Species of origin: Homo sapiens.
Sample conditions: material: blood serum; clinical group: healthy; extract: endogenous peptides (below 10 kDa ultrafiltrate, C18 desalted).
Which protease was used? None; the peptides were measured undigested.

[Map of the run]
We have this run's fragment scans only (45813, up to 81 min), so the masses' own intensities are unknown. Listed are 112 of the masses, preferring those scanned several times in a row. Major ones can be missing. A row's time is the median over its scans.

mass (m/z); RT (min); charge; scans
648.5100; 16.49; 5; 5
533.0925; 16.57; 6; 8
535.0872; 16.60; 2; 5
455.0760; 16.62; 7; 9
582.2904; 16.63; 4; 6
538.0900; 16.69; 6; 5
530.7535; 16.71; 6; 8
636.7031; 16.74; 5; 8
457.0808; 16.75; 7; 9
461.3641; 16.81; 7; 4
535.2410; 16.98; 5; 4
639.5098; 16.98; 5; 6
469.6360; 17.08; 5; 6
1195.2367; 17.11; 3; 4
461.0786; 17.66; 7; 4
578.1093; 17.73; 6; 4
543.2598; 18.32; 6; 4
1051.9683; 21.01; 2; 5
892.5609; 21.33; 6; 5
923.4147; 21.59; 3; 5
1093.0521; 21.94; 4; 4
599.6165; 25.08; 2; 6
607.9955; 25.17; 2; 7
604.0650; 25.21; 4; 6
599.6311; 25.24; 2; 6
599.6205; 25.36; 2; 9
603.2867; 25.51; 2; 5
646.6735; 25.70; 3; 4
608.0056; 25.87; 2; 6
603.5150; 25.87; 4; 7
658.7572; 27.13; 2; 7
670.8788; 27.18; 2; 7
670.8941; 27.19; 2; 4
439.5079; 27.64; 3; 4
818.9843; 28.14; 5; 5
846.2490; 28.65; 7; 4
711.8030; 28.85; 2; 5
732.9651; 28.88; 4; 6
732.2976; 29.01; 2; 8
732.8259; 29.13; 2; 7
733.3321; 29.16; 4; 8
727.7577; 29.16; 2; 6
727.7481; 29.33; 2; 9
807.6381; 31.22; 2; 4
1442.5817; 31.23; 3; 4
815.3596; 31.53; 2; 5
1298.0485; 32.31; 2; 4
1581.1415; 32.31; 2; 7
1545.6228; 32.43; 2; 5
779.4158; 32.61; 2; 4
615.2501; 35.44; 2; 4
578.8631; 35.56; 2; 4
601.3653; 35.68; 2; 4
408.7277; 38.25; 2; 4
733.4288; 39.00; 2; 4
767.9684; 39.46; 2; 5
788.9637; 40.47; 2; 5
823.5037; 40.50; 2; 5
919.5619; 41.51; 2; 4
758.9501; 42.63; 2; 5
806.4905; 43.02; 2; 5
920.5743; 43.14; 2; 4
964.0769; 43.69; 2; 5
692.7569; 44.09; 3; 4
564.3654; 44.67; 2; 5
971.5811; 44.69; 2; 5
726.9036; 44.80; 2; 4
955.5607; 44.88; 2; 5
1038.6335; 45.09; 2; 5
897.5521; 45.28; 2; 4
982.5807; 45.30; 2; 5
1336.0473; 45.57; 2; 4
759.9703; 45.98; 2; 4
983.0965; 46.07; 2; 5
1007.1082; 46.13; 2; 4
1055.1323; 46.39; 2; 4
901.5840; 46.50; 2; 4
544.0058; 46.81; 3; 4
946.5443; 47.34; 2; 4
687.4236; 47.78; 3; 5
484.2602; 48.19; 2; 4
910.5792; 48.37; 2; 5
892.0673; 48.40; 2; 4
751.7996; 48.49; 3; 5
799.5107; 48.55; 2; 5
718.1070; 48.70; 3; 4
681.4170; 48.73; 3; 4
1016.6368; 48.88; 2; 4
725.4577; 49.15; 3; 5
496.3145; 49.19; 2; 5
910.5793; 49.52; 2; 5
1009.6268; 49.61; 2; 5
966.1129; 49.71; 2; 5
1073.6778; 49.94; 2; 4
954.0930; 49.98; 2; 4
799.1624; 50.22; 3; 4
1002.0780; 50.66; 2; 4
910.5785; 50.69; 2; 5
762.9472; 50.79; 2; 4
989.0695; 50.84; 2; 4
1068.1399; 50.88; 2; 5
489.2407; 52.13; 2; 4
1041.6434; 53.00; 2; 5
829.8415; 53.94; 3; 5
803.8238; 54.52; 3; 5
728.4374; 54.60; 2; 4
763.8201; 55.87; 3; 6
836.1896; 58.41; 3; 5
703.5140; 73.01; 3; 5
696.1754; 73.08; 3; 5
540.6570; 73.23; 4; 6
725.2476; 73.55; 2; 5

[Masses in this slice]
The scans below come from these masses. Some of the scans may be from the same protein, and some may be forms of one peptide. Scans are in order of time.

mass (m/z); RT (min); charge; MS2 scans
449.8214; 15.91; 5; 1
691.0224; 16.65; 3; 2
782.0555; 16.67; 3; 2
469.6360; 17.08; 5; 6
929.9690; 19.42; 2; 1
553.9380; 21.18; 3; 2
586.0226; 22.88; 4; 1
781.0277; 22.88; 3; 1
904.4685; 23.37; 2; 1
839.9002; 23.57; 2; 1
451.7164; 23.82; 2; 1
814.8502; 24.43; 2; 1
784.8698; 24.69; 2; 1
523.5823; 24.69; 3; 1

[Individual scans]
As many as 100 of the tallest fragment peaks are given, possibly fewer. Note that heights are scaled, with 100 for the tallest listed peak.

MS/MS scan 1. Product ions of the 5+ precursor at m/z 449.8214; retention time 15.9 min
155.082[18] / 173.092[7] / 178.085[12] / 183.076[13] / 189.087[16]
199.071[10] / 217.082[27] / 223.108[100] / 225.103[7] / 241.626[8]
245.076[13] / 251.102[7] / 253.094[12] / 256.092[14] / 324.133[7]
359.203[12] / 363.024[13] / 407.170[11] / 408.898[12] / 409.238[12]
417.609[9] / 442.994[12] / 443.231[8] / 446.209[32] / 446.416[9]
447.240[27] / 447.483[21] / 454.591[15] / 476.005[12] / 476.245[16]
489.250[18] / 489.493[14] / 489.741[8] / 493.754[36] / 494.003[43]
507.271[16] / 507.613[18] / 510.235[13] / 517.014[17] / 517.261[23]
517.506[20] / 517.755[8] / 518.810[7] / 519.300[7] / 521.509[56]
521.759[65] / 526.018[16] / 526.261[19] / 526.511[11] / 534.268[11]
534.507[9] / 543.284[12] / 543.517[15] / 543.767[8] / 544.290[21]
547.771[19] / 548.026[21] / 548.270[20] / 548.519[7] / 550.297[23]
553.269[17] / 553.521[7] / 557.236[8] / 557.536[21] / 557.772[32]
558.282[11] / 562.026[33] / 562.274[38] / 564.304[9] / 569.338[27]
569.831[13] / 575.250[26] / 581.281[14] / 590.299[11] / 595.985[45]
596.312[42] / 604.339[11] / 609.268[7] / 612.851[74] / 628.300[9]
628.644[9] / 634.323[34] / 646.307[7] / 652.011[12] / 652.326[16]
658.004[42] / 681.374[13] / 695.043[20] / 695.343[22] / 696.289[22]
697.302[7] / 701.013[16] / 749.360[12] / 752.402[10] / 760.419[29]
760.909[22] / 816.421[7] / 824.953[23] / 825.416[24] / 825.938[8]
Marked peaks: 359.20 y3 | 752.40 y7 | 518.81 y9^2+ | 569.34 y10^2+ | 612.85 y11^2+ | 408.90 y11^3+ | 681.37 y12^2+ | 454.59 y12^3+ | 760.42 y14^2+ | 507.27 y14^3+ | 824.95 y15^2+ | 550.30 y15^3+ | 595.99 y16^3+ | 634.32 y17^3+ | 658.00 y18^3+ | 701.01 y19^3+ | 604.34 y11-NH3^2+ | 816.42 y15-NH3^2+ | 256.09 b3-H2O | 446.21 precursor-H2O^5+ | 446.42 precursor-NH3^5+ | 562.03 precursor^4+ | 324.13 internal ADH | 409.24 y11^3+ isotope | 507.61 y14^3+ isotope | 562.27 precursor^4+ isotope | 569.83 y10^2+ isotope | 596.31 y16^3+ isotope | 760.91 y14^2+ isotope
ID: GSEADHEGTHSTKRGHAKSRP (99%)
Protein: Fibrinogen alpha chain (FGA, P02671)

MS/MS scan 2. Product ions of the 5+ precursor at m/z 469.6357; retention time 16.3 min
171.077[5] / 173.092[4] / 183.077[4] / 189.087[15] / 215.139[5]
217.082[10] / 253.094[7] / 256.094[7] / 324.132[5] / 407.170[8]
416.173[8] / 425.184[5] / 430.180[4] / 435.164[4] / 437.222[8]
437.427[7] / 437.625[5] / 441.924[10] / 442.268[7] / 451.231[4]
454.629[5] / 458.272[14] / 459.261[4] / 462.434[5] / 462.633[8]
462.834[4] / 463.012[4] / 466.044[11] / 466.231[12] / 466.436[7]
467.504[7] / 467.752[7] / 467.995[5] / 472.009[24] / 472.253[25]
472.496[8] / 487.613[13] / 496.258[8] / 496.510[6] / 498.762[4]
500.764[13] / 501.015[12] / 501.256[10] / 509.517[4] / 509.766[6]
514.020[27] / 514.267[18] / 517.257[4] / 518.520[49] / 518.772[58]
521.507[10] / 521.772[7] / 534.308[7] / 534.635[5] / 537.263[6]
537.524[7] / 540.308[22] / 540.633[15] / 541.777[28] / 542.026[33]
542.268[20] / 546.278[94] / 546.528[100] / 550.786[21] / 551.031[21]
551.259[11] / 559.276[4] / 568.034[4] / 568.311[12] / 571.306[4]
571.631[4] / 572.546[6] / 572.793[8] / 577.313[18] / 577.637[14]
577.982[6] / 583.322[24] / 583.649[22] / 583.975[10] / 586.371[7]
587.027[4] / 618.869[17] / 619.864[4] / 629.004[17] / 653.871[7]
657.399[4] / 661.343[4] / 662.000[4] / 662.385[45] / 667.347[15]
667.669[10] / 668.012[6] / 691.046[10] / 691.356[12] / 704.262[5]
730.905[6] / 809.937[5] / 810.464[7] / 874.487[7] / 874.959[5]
Compared with scan 1, this peptide measures about 99.07 Da heavier. Moved by the same mass, divided by the ion's charge: scan 1's y3 to 458.27 (y4 here), y10^2+ to 618.87 (y11^2+ here), y11^2+ to 662.39 (y12^2+ here), y11^3+ to 441.92 (y12^3+ here), y12^2+ to 730.91 (y13^2+ here).
Marked peaks: 215.14 y2 | 458.27 y4 | 586.37 y5 | 657.40 y6 | 618.87 y11^2+ | 662.39 y12^2+ | 441.92 y12^3+ | 730.91 y13^2+ | 487.61 y13^3+ | 809.94 y15^2+ | 540.31 y15^3+ | 874.49 y16^2+ | 583.32 y16^3+ | 629.00 y17^3+ | 667.35 y18^3+ | 653.87 y12-NH3^2+ | 256.09 b3-H2O | 466.04 precursor-H2O^5+ | 466.23 precursor-NH3^5+ | 324.13 internal ADH | 425.18 internal HEGT | 466.44 precursor-NH3^5+ isotope | 540.63 y15^3+ isotope | 583.65 y16^3+ isotope | 583.98 y16^3+ 2nd isotope
ID: GSEADHEGTHSTKRGHAKSRPV (99%)
Protein: Fibrinogen alpha chain (FGA, P02671)

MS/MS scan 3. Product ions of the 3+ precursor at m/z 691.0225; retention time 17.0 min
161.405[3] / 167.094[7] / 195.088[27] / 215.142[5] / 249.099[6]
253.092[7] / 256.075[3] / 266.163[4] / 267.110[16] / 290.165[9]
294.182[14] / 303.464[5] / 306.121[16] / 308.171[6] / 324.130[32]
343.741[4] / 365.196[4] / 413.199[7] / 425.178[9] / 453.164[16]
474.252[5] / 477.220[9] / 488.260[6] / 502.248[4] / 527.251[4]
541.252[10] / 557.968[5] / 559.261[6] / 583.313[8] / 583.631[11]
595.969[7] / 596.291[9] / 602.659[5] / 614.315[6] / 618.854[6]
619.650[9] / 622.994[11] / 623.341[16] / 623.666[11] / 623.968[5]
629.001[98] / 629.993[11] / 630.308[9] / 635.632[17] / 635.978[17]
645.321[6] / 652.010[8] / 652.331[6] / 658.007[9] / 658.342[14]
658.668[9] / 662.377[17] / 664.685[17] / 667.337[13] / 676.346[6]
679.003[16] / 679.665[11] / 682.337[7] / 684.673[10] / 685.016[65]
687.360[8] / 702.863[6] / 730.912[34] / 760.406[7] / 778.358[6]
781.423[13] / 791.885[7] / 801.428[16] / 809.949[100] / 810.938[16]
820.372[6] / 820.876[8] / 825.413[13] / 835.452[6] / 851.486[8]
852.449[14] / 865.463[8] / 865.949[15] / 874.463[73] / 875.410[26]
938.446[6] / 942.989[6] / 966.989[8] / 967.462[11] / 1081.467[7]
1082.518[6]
Relative to scan 2, this peptide measures about 273.10 Da lighter. Recurring here: that scan's y2, y11^2+, y12^2+, y13^2+, y15^2+, y16^3+, y17^3+ and y18^3+.
Marked peaks: 215.14 y2 | 851.49 y8 | 618.85 y11^2+ | 662.38 y12^2+ | 730.91 y13^2+ | 781.42 y14^2+ | 809.95 y15^2+ | 874.46 y16^2+ | 583.31 y16^3+ | 942.99 y17^2+ | 629.00 y17^3+ | 667.34 y18^3+ | 324.13 b3 | 453.16 b4 | 306.12 b6^2+ | 801.43 y15-NH3^2+ | 865.46 y16-H2O^2+ | 865.95 y16-NH3^2+ | 630.31 b12-H2O^2+ | 425.18 a4 | 685.02 precursor-H2O^3+
ID: ADHEGTHSTKRGHAKSRPV (99%)
Protein: Fibrinogen alpha chain (FGA, P02671)
Apparently also in the isolation window: HGLGHGHEQQHGLGHGHKF (3+, m/z 690.67): 195.09 b2 | 294.18 y2 | 308.17 b3 | 365.20 b4 | 488.26 y4 | 502.25 b5 | 559.26 b6 | 682.34 y6 | 852.45 y8

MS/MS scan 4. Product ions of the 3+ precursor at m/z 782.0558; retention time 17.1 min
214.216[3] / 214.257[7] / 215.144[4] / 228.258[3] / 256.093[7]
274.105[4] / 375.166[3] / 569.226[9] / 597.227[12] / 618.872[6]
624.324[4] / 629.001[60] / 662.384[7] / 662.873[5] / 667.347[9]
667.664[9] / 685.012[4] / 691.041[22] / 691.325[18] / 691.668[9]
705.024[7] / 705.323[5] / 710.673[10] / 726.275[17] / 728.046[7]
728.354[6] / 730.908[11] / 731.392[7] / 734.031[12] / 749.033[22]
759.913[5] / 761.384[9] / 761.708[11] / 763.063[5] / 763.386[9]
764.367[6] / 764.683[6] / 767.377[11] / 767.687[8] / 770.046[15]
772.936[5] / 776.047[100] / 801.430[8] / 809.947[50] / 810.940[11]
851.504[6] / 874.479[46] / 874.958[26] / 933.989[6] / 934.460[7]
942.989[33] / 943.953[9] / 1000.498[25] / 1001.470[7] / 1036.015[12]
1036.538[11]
The same neutral mass as scan 2, at another charge. The peaks in common include that scan's y2, y11^2+, y12^2+, y13^2+, y15^2+ and y16^2+.
Marked peaks: 215.14 y2 | 851.50 y8 | 618.87 y11^2+ | 662.38 y12^2+ | 730.91 y13^2+ | 809.95 y15^2+ | 874.48 y16^2+ | 942.99 y17^2+ | 1000.50 y18^2+ | 1036.02 y19^2+ | 734.03 y20^3+ | 274.11 b3 | 597.23 b6 | 726.28 b7 | 943.95 b18^2+ | 772.94 y14-NH3^2+ | 801.43 y15-NH3^2+ | 933.99 y17-H2O^2+ | 934.46 y17-NH3^2+ | 256.09 b3-H2O | 569.23 a6 | 776.05 precursor-H2O^3+
ID: GSEADHEGTHSTKRGHAKSRPV (99%)
Protein: Fibrinogen alpha chain (FGA, P02671)

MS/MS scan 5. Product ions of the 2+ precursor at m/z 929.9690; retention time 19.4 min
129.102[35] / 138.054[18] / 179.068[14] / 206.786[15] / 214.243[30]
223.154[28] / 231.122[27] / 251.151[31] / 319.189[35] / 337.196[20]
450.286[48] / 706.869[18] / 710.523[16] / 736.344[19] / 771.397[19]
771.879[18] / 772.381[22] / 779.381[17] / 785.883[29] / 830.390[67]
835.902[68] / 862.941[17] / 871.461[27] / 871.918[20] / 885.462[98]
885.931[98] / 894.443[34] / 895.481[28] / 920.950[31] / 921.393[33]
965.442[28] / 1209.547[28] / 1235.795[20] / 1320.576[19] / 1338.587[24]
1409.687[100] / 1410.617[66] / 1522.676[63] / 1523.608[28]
Marked peaks: 894.44 y7 | 1209.55 y10 | 1338.59 y11 | 1409.69 y12 | 1522.68 y13 | 830.39 y14^2+ | 337.20 b3 | 450.29 b4 | 779.38 b7 | 965.44 b9 | 706.87 b12^2+ | 771.40 b13^2+ | 835.90 b14^2+ | 885.46 b15^2+ | 1320.58 y11-H2O | 885.93 y15-NH3^2+ | 319.19 b3-H2O | 920.95 precursor-H2O^2+ | 223.15 internal HI-CO | 251.15 internal HI
ID: AKHIAEEADRKYEEVA (99%)
Protein: Tropomyosin alpha-4 chain (TPM4, P67936) (or a close relative)

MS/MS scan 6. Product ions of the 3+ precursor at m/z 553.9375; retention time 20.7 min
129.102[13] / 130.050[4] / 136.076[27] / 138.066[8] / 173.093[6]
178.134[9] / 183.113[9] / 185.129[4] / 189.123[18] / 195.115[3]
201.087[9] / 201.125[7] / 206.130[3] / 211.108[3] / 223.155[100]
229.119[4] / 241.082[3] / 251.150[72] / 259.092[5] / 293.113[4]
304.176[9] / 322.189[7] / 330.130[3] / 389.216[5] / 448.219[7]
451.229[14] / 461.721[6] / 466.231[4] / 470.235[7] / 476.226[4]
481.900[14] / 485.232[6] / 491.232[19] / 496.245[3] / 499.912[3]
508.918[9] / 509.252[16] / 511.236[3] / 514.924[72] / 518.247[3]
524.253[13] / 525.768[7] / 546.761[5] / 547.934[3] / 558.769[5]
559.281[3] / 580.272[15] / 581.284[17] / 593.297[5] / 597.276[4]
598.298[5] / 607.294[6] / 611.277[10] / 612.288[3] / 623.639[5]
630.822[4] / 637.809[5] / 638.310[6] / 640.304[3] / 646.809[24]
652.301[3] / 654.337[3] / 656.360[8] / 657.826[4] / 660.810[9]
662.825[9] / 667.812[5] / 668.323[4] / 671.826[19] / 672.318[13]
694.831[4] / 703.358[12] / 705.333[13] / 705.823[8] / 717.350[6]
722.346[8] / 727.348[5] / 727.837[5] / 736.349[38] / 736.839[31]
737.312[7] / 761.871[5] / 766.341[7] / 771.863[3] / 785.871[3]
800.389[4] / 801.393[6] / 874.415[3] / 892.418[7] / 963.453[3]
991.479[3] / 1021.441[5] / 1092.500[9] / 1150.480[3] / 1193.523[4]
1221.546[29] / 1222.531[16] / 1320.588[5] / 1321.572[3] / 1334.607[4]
Relative to scan 5, this peptide measures about 199.13 Da lighter. Shifted by that mass, divided by the ion's charge: scan 5's b4 to 251.15 (b2 here), b12^2+ to 607.29 (b10^2+ here), b13^2+ to 671.83 (b11^2+ here), b14^2+ to 736.35 (b12^2+ here).
Marked peaks: 189.12 y2 | 705.33 y12^2+ | 761.87 y13^2+ | 251.15 b2 | 322.19 b3 | 451.23 b4 | 580.27 b5 | 766.34 b7 | 461.72 b8^2+ | 525.77 b9^2+ | 607.29 b10^2+ | 671.83 b11^2+ | 736.35 b12^2+ | 785.87 b13^2+ | 991.48 y8-H2O | 496.25 y8-H2O^2+ | 1320.59 y11-H2O | 1321.57 y11-NH3 | 660.81 y11-H2O^2+ | 304.18 b3-H2O | 598.30 b10-H2O^2+ | 662.83 b11-H2O^2+ | 727.35 b12-H2O^2+ | 727.84 b12-NH3^2+ | 223.16 a2 | 547.93 precursor-H2O^3+ | 173.09 internal AE-CO | 185.13 internal IA | 201.09 internal AE | 201.13 internal EV-CO | 211.11 internal EV-H2O | 229.12 internal EV | 241.08 internal EE-H2O | 259.09 internal EE | 293.11 internal YE | 330.13 internal AEE | 136.08 Imm-Y | 672.32 b11^2+ isotope | 705.82 y12^2+ isotope | 736.84 b12^2+ isotope
ID: HIAEEADRKYEEVA (99%)
Protein: Tropomyosin alpha-4 chain (TPM4, P67936) (or a close relative)

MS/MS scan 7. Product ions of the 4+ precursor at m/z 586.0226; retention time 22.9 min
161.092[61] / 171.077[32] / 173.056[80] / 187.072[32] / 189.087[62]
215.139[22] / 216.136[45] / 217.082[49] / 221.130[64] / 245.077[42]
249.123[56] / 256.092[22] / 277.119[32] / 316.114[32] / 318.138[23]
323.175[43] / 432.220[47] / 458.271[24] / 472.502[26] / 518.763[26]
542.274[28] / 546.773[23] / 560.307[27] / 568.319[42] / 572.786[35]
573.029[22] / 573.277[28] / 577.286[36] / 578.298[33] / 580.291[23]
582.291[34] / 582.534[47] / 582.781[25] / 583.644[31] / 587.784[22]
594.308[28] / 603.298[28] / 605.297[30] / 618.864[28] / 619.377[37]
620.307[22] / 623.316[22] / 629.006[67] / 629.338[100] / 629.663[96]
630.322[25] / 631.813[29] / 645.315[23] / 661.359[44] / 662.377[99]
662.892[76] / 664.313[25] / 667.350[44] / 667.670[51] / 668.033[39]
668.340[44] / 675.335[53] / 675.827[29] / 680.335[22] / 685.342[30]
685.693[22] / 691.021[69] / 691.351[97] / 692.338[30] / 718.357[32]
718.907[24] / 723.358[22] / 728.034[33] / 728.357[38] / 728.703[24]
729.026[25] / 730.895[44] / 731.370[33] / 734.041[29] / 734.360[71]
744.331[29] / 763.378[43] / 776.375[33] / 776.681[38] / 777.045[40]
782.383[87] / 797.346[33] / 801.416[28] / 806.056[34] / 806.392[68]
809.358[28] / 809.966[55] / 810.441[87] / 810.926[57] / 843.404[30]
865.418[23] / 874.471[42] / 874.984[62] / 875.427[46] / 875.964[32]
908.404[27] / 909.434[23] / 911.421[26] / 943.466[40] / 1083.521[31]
Marked peaks: 432.22 y4 | 560.31 y5 | 661.36 y6 | 221.13 y6^3+ | 1083.52 y10 | 542.27 y10^2+ | 680.34 y12^2+ | 730.90 y13^2+ | 605.30 y16^3+ | 718.36 y19^3+ | 189.09 b2 | 171.08 b2-H2O | 161.09 a2
ID: TSSDHTDHTYLSSTFTKGERA (90%)
Protein: Protein HEG homolog 1 (HEG1, Q9ULI3)

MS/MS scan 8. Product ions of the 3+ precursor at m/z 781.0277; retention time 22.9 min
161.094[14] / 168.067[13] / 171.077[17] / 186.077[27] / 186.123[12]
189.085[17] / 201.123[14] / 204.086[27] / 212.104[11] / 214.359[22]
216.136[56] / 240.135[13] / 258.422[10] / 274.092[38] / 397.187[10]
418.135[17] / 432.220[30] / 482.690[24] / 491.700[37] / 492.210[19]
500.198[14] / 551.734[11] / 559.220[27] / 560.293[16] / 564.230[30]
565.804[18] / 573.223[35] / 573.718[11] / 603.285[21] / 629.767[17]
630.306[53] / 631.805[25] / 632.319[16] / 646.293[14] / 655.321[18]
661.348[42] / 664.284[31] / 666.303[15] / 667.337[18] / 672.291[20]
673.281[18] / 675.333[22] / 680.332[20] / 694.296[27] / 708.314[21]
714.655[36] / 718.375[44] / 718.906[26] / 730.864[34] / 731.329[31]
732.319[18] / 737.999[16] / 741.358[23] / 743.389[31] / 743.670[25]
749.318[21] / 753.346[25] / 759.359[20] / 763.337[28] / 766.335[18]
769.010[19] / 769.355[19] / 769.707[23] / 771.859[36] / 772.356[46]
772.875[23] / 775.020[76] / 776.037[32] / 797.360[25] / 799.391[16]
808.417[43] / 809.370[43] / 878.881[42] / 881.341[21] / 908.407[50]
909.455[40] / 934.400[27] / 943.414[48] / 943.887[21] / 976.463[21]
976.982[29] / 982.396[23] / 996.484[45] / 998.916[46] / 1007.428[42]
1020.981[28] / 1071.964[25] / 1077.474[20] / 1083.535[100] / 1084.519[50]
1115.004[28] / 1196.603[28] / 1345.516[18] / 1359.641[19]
The same neutral mass as scan 7, in a different charge state and at about the same time. Recurring here: scan 7's b2, y4, y6, y10 and y12^2+.
Marked peaks: 432.22 y4 | 560.29 y5 | 661.35 y6 | 808.42 y7 | 909.46 y8 | 996.48 y9 | 1083.54 y10 | 1196.60 y11 | 1359.64 y12 | 680.33 y12^2+ | 730.86 y13^2+ | 799.39 y14^2+ | 189.09 b2 | 881.34 b8 | 982.40 b9 | 491.70 b9^2+ | 573.22 b10^2+ | 629.77 b11^2+ | 1345.52 b12 | 673.28 b12^2+ | 171.08 b2-H2O | 482.69 b9-H2O^2+ | 564.23 b10-H2O^2+ | 664.28 b12-H2O^2+ | 161.09 a2 | 775.02 precursor-H2O^3+ | 492.21 b9^2+ isotope | 573.72 b10^2+ isotope
ID: TSSDHTDHTYLSSTFTKGERA (99%)
Protein: Protein HEG homolog 1 (HEG1, Q9ULI3)

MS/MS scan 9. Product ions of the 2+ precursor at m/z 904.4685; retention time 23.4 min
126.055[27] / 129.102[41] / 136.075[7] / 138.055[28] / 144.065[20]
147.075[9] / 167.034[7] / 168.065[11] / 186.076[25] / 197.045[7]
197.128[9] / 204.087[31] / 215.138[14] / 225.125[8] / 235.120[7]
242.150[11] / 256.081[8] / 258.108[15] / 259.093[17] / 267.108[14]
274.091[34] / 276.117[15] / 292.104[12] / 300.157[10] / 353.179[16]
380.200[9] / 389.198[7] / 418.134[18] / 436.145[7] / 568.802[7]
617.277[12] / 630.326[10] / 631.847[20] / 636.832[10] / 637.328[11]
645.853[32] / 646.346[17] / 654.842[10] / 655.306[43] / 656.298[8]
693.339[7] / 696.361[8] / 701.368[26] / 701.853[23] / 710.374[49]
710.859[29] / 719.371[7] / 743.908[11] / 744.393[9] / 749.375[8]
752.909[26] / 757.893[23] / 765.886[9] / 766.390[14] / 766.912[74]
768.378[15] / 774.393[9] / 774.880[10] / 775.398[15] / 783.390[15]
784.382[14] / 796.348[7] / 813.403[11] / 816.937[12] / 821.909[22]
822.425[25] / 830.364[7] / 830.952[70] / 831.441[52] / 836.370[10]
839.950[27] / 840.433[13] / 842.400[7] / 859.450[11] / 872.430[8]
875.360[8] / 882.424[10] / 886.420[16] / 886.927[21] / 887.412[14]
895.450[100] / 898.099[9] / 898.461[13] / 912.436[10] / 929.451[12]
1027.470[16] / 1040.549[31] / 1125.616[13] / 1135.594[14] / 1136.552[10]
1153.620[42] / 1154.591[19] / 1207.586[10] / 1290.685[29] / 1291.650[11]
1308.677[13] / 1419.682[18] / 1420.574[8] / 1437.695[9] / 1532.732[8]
Marked peaks: 276.12 y2 | 389.20 y3 | 655.31 y5 | 768.38 y6 | 1308.68 y11 | 654.84 y11^2+ | 1437.70 y12 | 719.37 y12^2+ | 783.39 y13^2+ | 839.95 y14^2+ | 784.38 b7 | 912.44 b8 | 1040.55 b9 | 1153.62 b10 | 1290.69 b11 | 645.85 b11^2+ | 1419.68 b12 | 710.37 b12^2+ | 766.91 b13^2+ | 830.95 b14^2+ | 258.11 y2-H2O | 259.09 y2-NH3 | 1291.65 y11-NH3 | 646.35 y11-NH3^2+ | 710.86 y12-NH3^2+ | 774.39 y13-H2O^2+ | 774.88 y13-NH3^2+ | 831.44 y14-NH3^2+ | 225.13 b2-H2O | 353.18 b3-H2O | 766.39 b7-H2O | 1135.59 b10-H2O | 1136.55 b10-NH3 | 568.80 b10-NH3^2+ | 636.83 b11-H2O^2+ | 637.33 b11-NH3^2+ | 701.37 b12-H2O^2+ | 701.85 b12-NH3^2+ | 757.89 b13-H2O^2+ | 821.91 b14-H2O^2+ | 822.43 b14-NH3^2+ | 215.14 a2 | 1125.62 a10 | 895.45 precursor-H2O^2+ | 242.15 internal LQ | 267.11 internal HE | 656.30 y5 isotope
ID: ELQEGARQKLHELQE (99%)
Protein: Apolipoprotein A-I (APOA1, P02647)

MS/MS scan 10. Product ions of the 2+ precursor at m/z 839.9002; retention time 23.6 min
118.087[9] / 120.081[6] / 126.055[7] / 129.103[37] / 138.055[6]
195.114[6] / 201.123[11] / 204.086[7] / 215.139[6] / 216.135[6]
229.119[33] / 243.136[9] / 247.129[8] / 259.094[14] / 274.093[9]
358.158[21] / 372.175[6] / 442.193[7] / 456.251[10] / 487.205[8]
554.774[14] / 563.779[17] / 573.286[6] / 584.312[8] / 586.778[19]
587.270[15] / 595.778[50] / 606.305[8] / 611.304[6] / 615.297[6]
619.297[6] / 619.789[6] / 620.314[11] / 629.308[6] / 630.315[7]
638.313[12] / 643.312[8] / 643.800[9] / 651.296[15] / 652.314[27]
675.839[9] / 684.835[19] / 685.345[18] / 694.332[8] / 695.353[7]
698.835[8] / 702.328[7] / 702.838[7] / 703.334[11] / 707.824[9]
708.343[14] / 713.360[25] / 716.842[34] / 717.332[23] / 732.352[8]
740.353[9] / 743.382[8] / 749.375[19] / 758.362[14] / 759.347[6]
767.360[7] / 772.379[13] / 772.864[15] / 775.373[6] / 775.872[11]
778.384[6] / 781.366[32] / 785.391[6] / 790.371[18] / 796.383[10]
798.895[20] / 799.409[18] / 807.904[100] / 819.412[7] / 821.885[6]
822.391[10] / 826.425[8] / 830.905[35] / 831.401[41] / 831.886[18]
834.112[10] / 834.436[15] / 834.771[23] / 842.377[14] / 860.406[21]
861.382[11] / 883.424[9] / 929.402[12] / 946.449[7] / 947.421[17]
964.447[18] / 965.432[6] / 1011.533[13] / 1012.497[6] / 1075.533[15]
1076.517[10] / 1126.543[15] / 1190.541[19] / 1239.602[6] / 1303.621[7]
Marked peaks: 118.09 y1 | 247.13 y2 | 732.35 y6 | 819.41 y7 | 775.37 y13^2+ | 456.25 b4 | 584.31 b5 | 713.36 b6 | 860.41 b7 | 947.42 b8 | 1075.53 b9 | 1190.54 b10 | 595.78 b10^2+ | 1303.62 b11 | 652.31 b11^2+ | 716.84 b12^2+ | 781.37 b13^2+ | 229.12 y2-H2O | 358.16 y3-H2O | 743.38 y13-CH4SO^2+ | 695.35 b6-H2O | 842.38 b7-H2O | 883.42 b8-CH4SO | 929.40 b8-H2O | 1011.53 b9-CH4SO | 1126.54 b10-CH4SO | 586.78 b10-H2O^2+ | 587.27 b10-NH3^2+ | 643.31 b11-H2O^2+ | 643.80 b11-NH3^2+ | 707.82 b12-H2O^2+ | 708.34 b12-NH3^2+ | 772.38 b13-H2O^2+ | 772.86 b13-NH3^2+ | 807.90 precursor-CH4SO^2+ | 830.91 precursor-H2O^2+ | 831.40 precursor-NH3^2+ | 215.14 internal LE-CO | 216.14 internal SK | 243.14 internal LE | 259.09 internal EE | 372.18 internal LEE | 487.21 internal DLEE | 717.33 b12^2+ isotope | 775.87 y13^2+ isotope
ID: EGLRQEM(+15.99)SKDLEEV (99%)
Protein: Apolipoprotein A-I (APOA1, P02647)

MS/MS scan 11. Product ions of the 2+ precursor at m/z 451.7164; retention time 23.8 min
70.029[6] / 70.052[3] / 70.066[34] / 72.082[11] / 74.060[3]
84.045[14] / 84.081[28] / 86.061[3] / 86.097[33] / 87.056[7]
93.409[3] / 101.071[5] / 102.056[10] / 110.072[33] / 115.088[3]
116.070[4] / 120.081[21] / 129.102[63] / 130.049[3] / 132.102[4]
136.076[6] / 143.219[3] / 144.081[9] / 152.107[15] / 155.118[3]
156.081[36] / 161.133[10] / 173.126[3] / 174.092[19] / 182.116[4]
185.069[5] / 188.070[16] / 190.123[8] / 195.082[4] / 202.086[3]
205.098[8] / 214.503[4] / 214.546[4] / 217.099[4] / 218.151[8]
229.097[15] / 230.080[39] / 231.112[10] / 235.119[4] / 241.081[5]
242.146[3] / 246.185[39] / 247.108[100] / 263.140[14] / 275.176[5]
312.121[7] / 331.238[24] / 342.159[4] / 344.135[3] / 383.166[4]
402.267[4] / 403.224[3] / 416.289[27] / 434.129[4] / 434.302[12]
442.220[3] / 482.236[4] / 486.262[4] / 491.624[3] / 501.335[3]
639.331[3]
Marked peaks: none made
ID: no reliable match

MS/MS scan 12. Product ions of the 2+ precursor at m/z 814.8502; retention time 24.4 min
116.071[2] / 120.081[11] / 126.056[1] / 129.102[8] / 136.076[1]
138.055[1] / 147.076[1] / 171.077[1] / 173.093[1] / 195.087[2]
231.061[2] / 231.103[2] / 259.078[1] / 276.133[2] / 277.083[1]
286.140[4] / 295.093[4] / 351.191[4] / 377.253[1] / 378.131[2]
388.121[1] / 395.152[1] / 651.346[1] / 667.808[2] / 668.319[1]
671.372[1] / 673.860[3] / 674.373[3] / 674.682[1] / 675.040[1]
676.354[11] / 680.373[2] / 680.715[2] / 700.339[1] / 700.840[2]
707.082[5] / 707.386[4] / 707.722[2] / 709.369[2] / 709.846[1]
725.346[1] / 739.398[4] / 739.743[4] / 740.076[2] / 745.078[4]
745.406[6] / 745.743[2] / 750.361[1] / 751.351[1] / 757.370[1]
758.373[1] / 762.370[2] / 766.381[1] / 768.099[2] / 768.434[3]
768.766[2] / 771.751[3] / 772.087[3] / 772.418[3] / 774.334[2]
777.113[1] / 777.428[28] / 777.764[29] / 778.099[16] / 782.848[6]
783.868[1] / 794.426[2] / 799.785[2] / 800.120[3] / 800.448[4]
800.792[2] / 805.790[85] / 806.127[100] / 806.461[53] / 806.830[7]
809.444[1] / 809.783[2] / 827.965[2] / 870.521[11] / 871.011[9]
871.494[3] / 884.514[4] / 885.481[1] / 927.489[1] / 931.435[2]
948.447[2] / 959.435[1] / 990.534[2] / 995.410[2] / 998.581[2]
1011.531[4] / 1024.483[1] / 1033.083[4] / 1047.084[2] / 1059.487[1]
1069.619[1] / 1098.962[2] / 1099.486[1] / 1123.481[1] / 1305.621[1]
Marked peaks: 295.09 y2 | 995.41 y7 | 1123.48 y8 | 231.06 b2 | 378.13 b3 | 762.37 b6 | 948.45 b7 | 667.81 b10^2+ | 277.08 y2-H2O | 931.44 b7-NH3 | 1059.49 b8-NH3 | 782.85 precursor-CH4SO^2+ | 120.08 Imm-F | 668.32 b10^2+ isotope
ID: DDFQKKWQEEM(+15.99)E (90%)
Protein: Apolipoprotein A-I (APOA1, P02647)

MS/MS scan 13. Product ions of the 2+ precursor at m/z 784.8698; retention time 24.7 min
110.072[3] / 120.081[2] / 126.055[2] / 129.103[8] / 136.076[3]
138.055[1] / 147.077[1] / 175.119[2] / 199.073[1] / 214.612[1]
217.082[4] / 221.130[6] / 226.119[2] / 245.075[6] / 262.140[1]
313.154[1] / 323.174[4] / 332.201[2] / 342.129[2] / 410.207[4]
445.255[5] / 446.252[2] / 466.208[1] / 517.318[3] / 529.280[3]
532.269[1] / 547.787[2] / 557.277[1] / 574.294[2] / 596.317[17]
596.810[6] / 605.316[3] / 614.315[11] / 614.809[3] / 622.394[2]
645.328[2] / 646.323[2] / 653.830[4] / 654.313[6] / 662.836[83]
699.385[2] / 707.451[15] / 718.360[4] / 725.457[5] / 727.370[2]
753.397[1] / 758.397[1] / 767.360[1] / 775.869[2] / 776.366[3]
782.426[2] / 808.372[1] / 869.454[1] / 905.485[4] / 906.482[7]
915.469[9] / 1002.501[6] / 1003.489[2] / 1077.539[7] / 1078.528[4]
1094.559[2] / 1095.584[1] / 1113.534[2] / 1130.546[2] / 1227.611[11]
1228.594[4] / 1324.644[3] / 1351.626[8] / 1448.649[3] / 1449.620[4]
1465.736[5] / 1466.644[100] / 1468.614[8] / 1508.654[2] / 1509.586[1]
Marked peaks: 262.14 y2 | 517.32 y4 | 915.47 y7 | 1002.50 y8 | 1130.55 y9 | 1227.61 y10 | 614.32 y10^2+ | 1324.64 y11 | 662.84 y11^2+ | 727.37 y12^2+ | 245.08 b2 | 342.13 b3 | 654.31 b11^2+ | 718.36 b12^2+ | 1113.53 y9-NH3 | 557.28 y9-NH3^2+ | 605.32 y10-H2O^2+ | 653.83 y11-H2O^2+ | 217.08 a2 | 775.87 precursor-H2O^2+ | 776.37 precursor-NH3^2+ | 313.15 internal PQS | 323.17 internal PPQ | 410.21 internal PPQS | 782.43 internal PWDRVK | 614.81 y10^2+ isotope | 1003.49 y8 isotope | 1228.59 y10 isotope
ID: DEPPQSPWDRVKD (99%)
Protein: Apolipoprotein A-I (APOA1, P02647)

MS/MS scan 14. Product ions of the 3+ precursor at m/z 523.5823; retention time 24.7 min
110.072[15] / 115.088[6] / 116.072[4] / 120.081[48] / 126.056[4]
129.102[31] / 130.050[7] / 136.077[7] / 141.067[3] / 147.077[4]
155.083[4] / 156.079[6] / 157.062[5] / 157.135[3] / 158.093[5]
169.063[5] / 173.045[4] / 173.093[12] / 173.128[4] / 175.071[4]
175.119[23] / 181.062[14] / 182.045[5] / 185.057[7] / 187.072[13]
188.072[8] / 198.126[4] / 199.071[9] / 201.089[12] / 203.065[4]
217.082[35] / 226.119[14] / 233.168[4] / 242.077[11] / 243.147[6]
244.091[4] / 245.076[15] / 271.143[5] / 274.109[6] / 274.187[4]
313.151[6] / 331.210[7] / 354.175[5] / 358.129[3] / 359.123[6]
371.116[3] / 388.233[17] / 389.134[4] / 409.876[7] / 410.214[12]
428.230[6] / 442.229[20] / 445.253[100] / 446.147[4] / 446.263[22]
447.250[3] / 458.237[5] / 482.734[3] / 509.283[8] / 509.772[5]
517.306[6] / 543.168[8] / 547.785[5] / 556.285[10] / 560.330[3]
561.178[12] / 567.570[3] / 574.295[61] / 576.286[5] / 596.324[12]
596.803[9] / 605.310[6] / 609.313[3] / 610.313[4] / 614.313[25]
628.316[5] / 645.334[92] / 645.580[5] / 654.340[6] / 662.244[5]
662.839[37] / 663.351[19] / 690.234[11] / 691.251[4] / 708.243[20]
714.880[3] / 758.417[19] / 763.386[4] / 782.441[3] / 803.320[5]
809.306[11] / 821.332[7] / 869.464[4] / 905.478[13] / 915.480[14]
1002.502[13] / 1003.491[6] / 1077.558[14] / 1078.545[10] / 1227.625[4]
Same neutral mass as scan 13, at another charge and at about the same time. Shared peaks include scan 13's b2, y4, y7, y8, y10, y10^2+ and y11^2+.
Marked peaks: 517.31 y4 | 915.48 y7 | 458.24 y7^2+ | 1002.50 y8 | 1227.63 y10 | 614.31 y10^2+ | 409.88 y10^3+ | 662.84 y11^2+ | 442.23 y11^3+ | 245.08 b2 | 605.31 y10-H2O^2+ | 654.34 y11-NH3^2+ | 217.08 a2 | 663.35 y11^2+ isotope | 1003.49 y8 isotope
ID: DEPPQSPWDRVKD (90%)
Protein: Apolipoprotein A-I (APOA1, P02647)

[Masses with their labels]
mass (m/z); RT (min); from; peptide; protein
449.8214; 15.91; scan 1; GSEADHEGTHSTKRGHAKSRP; FGA
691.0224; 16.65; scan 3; ADHEGTHSTKRGHAKSRPV; FGA
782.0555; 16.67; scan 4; GSEADHEGTHSTKRGHAKSRPV; FGA
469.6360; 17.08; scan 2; GSEADHEGTHSTKRGHAKSRPV; FGA
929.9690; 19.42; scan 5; AKHIAEEADRKYEEVA; TPM4 (or a close relative)
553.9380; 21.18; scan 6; HIAEEADRKYEEVA; TPM4 (or a close relative)
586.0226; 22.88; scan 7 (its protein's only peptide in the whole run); TSSDHTDHTYLSSTFTKGERA; HEG1 (rests on one peptide)
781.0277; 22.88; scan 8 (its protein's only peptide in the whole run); TSSDHTDHTYLSSTFTKGERA; HEG1 (rests on one peptide)
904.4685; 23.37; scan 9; ELQEGARQKLHELQE; APOA1
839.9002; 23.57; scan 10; EGLRQEM(+15.99)SKDLEEV; APOA1
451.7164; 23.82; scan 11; not assigned; -
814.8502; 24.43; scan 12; DDFQKKWQEEM(+15.99)E; APOA1
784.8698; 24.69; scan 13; DEPPQSPWDRVKD; APOA1
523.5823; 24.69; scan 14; DEPPQSPWDRVKD; APOA1

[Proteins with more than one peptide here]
- Scans 1, 2, 3 and 4: 3 peptides of Fibrinogen alpha chain (FGA, P02671). These scans cover residues 608-629 of its 866 residues.
- Scans 5 and 6: 2 peptides of Tropomyosin alpha-4 chain (TPM4, P67936). These scans cover residues 115-130 of its 248 residues. Each could also come from a close relative.
- Scans 9, 10, 12, 13 and 14: 4 peptides of Apolipoprotein A-I (APOA1, P02647). These scans cover residues 25-37, 104-117, 126-137 and 149-163 of its 267 residues.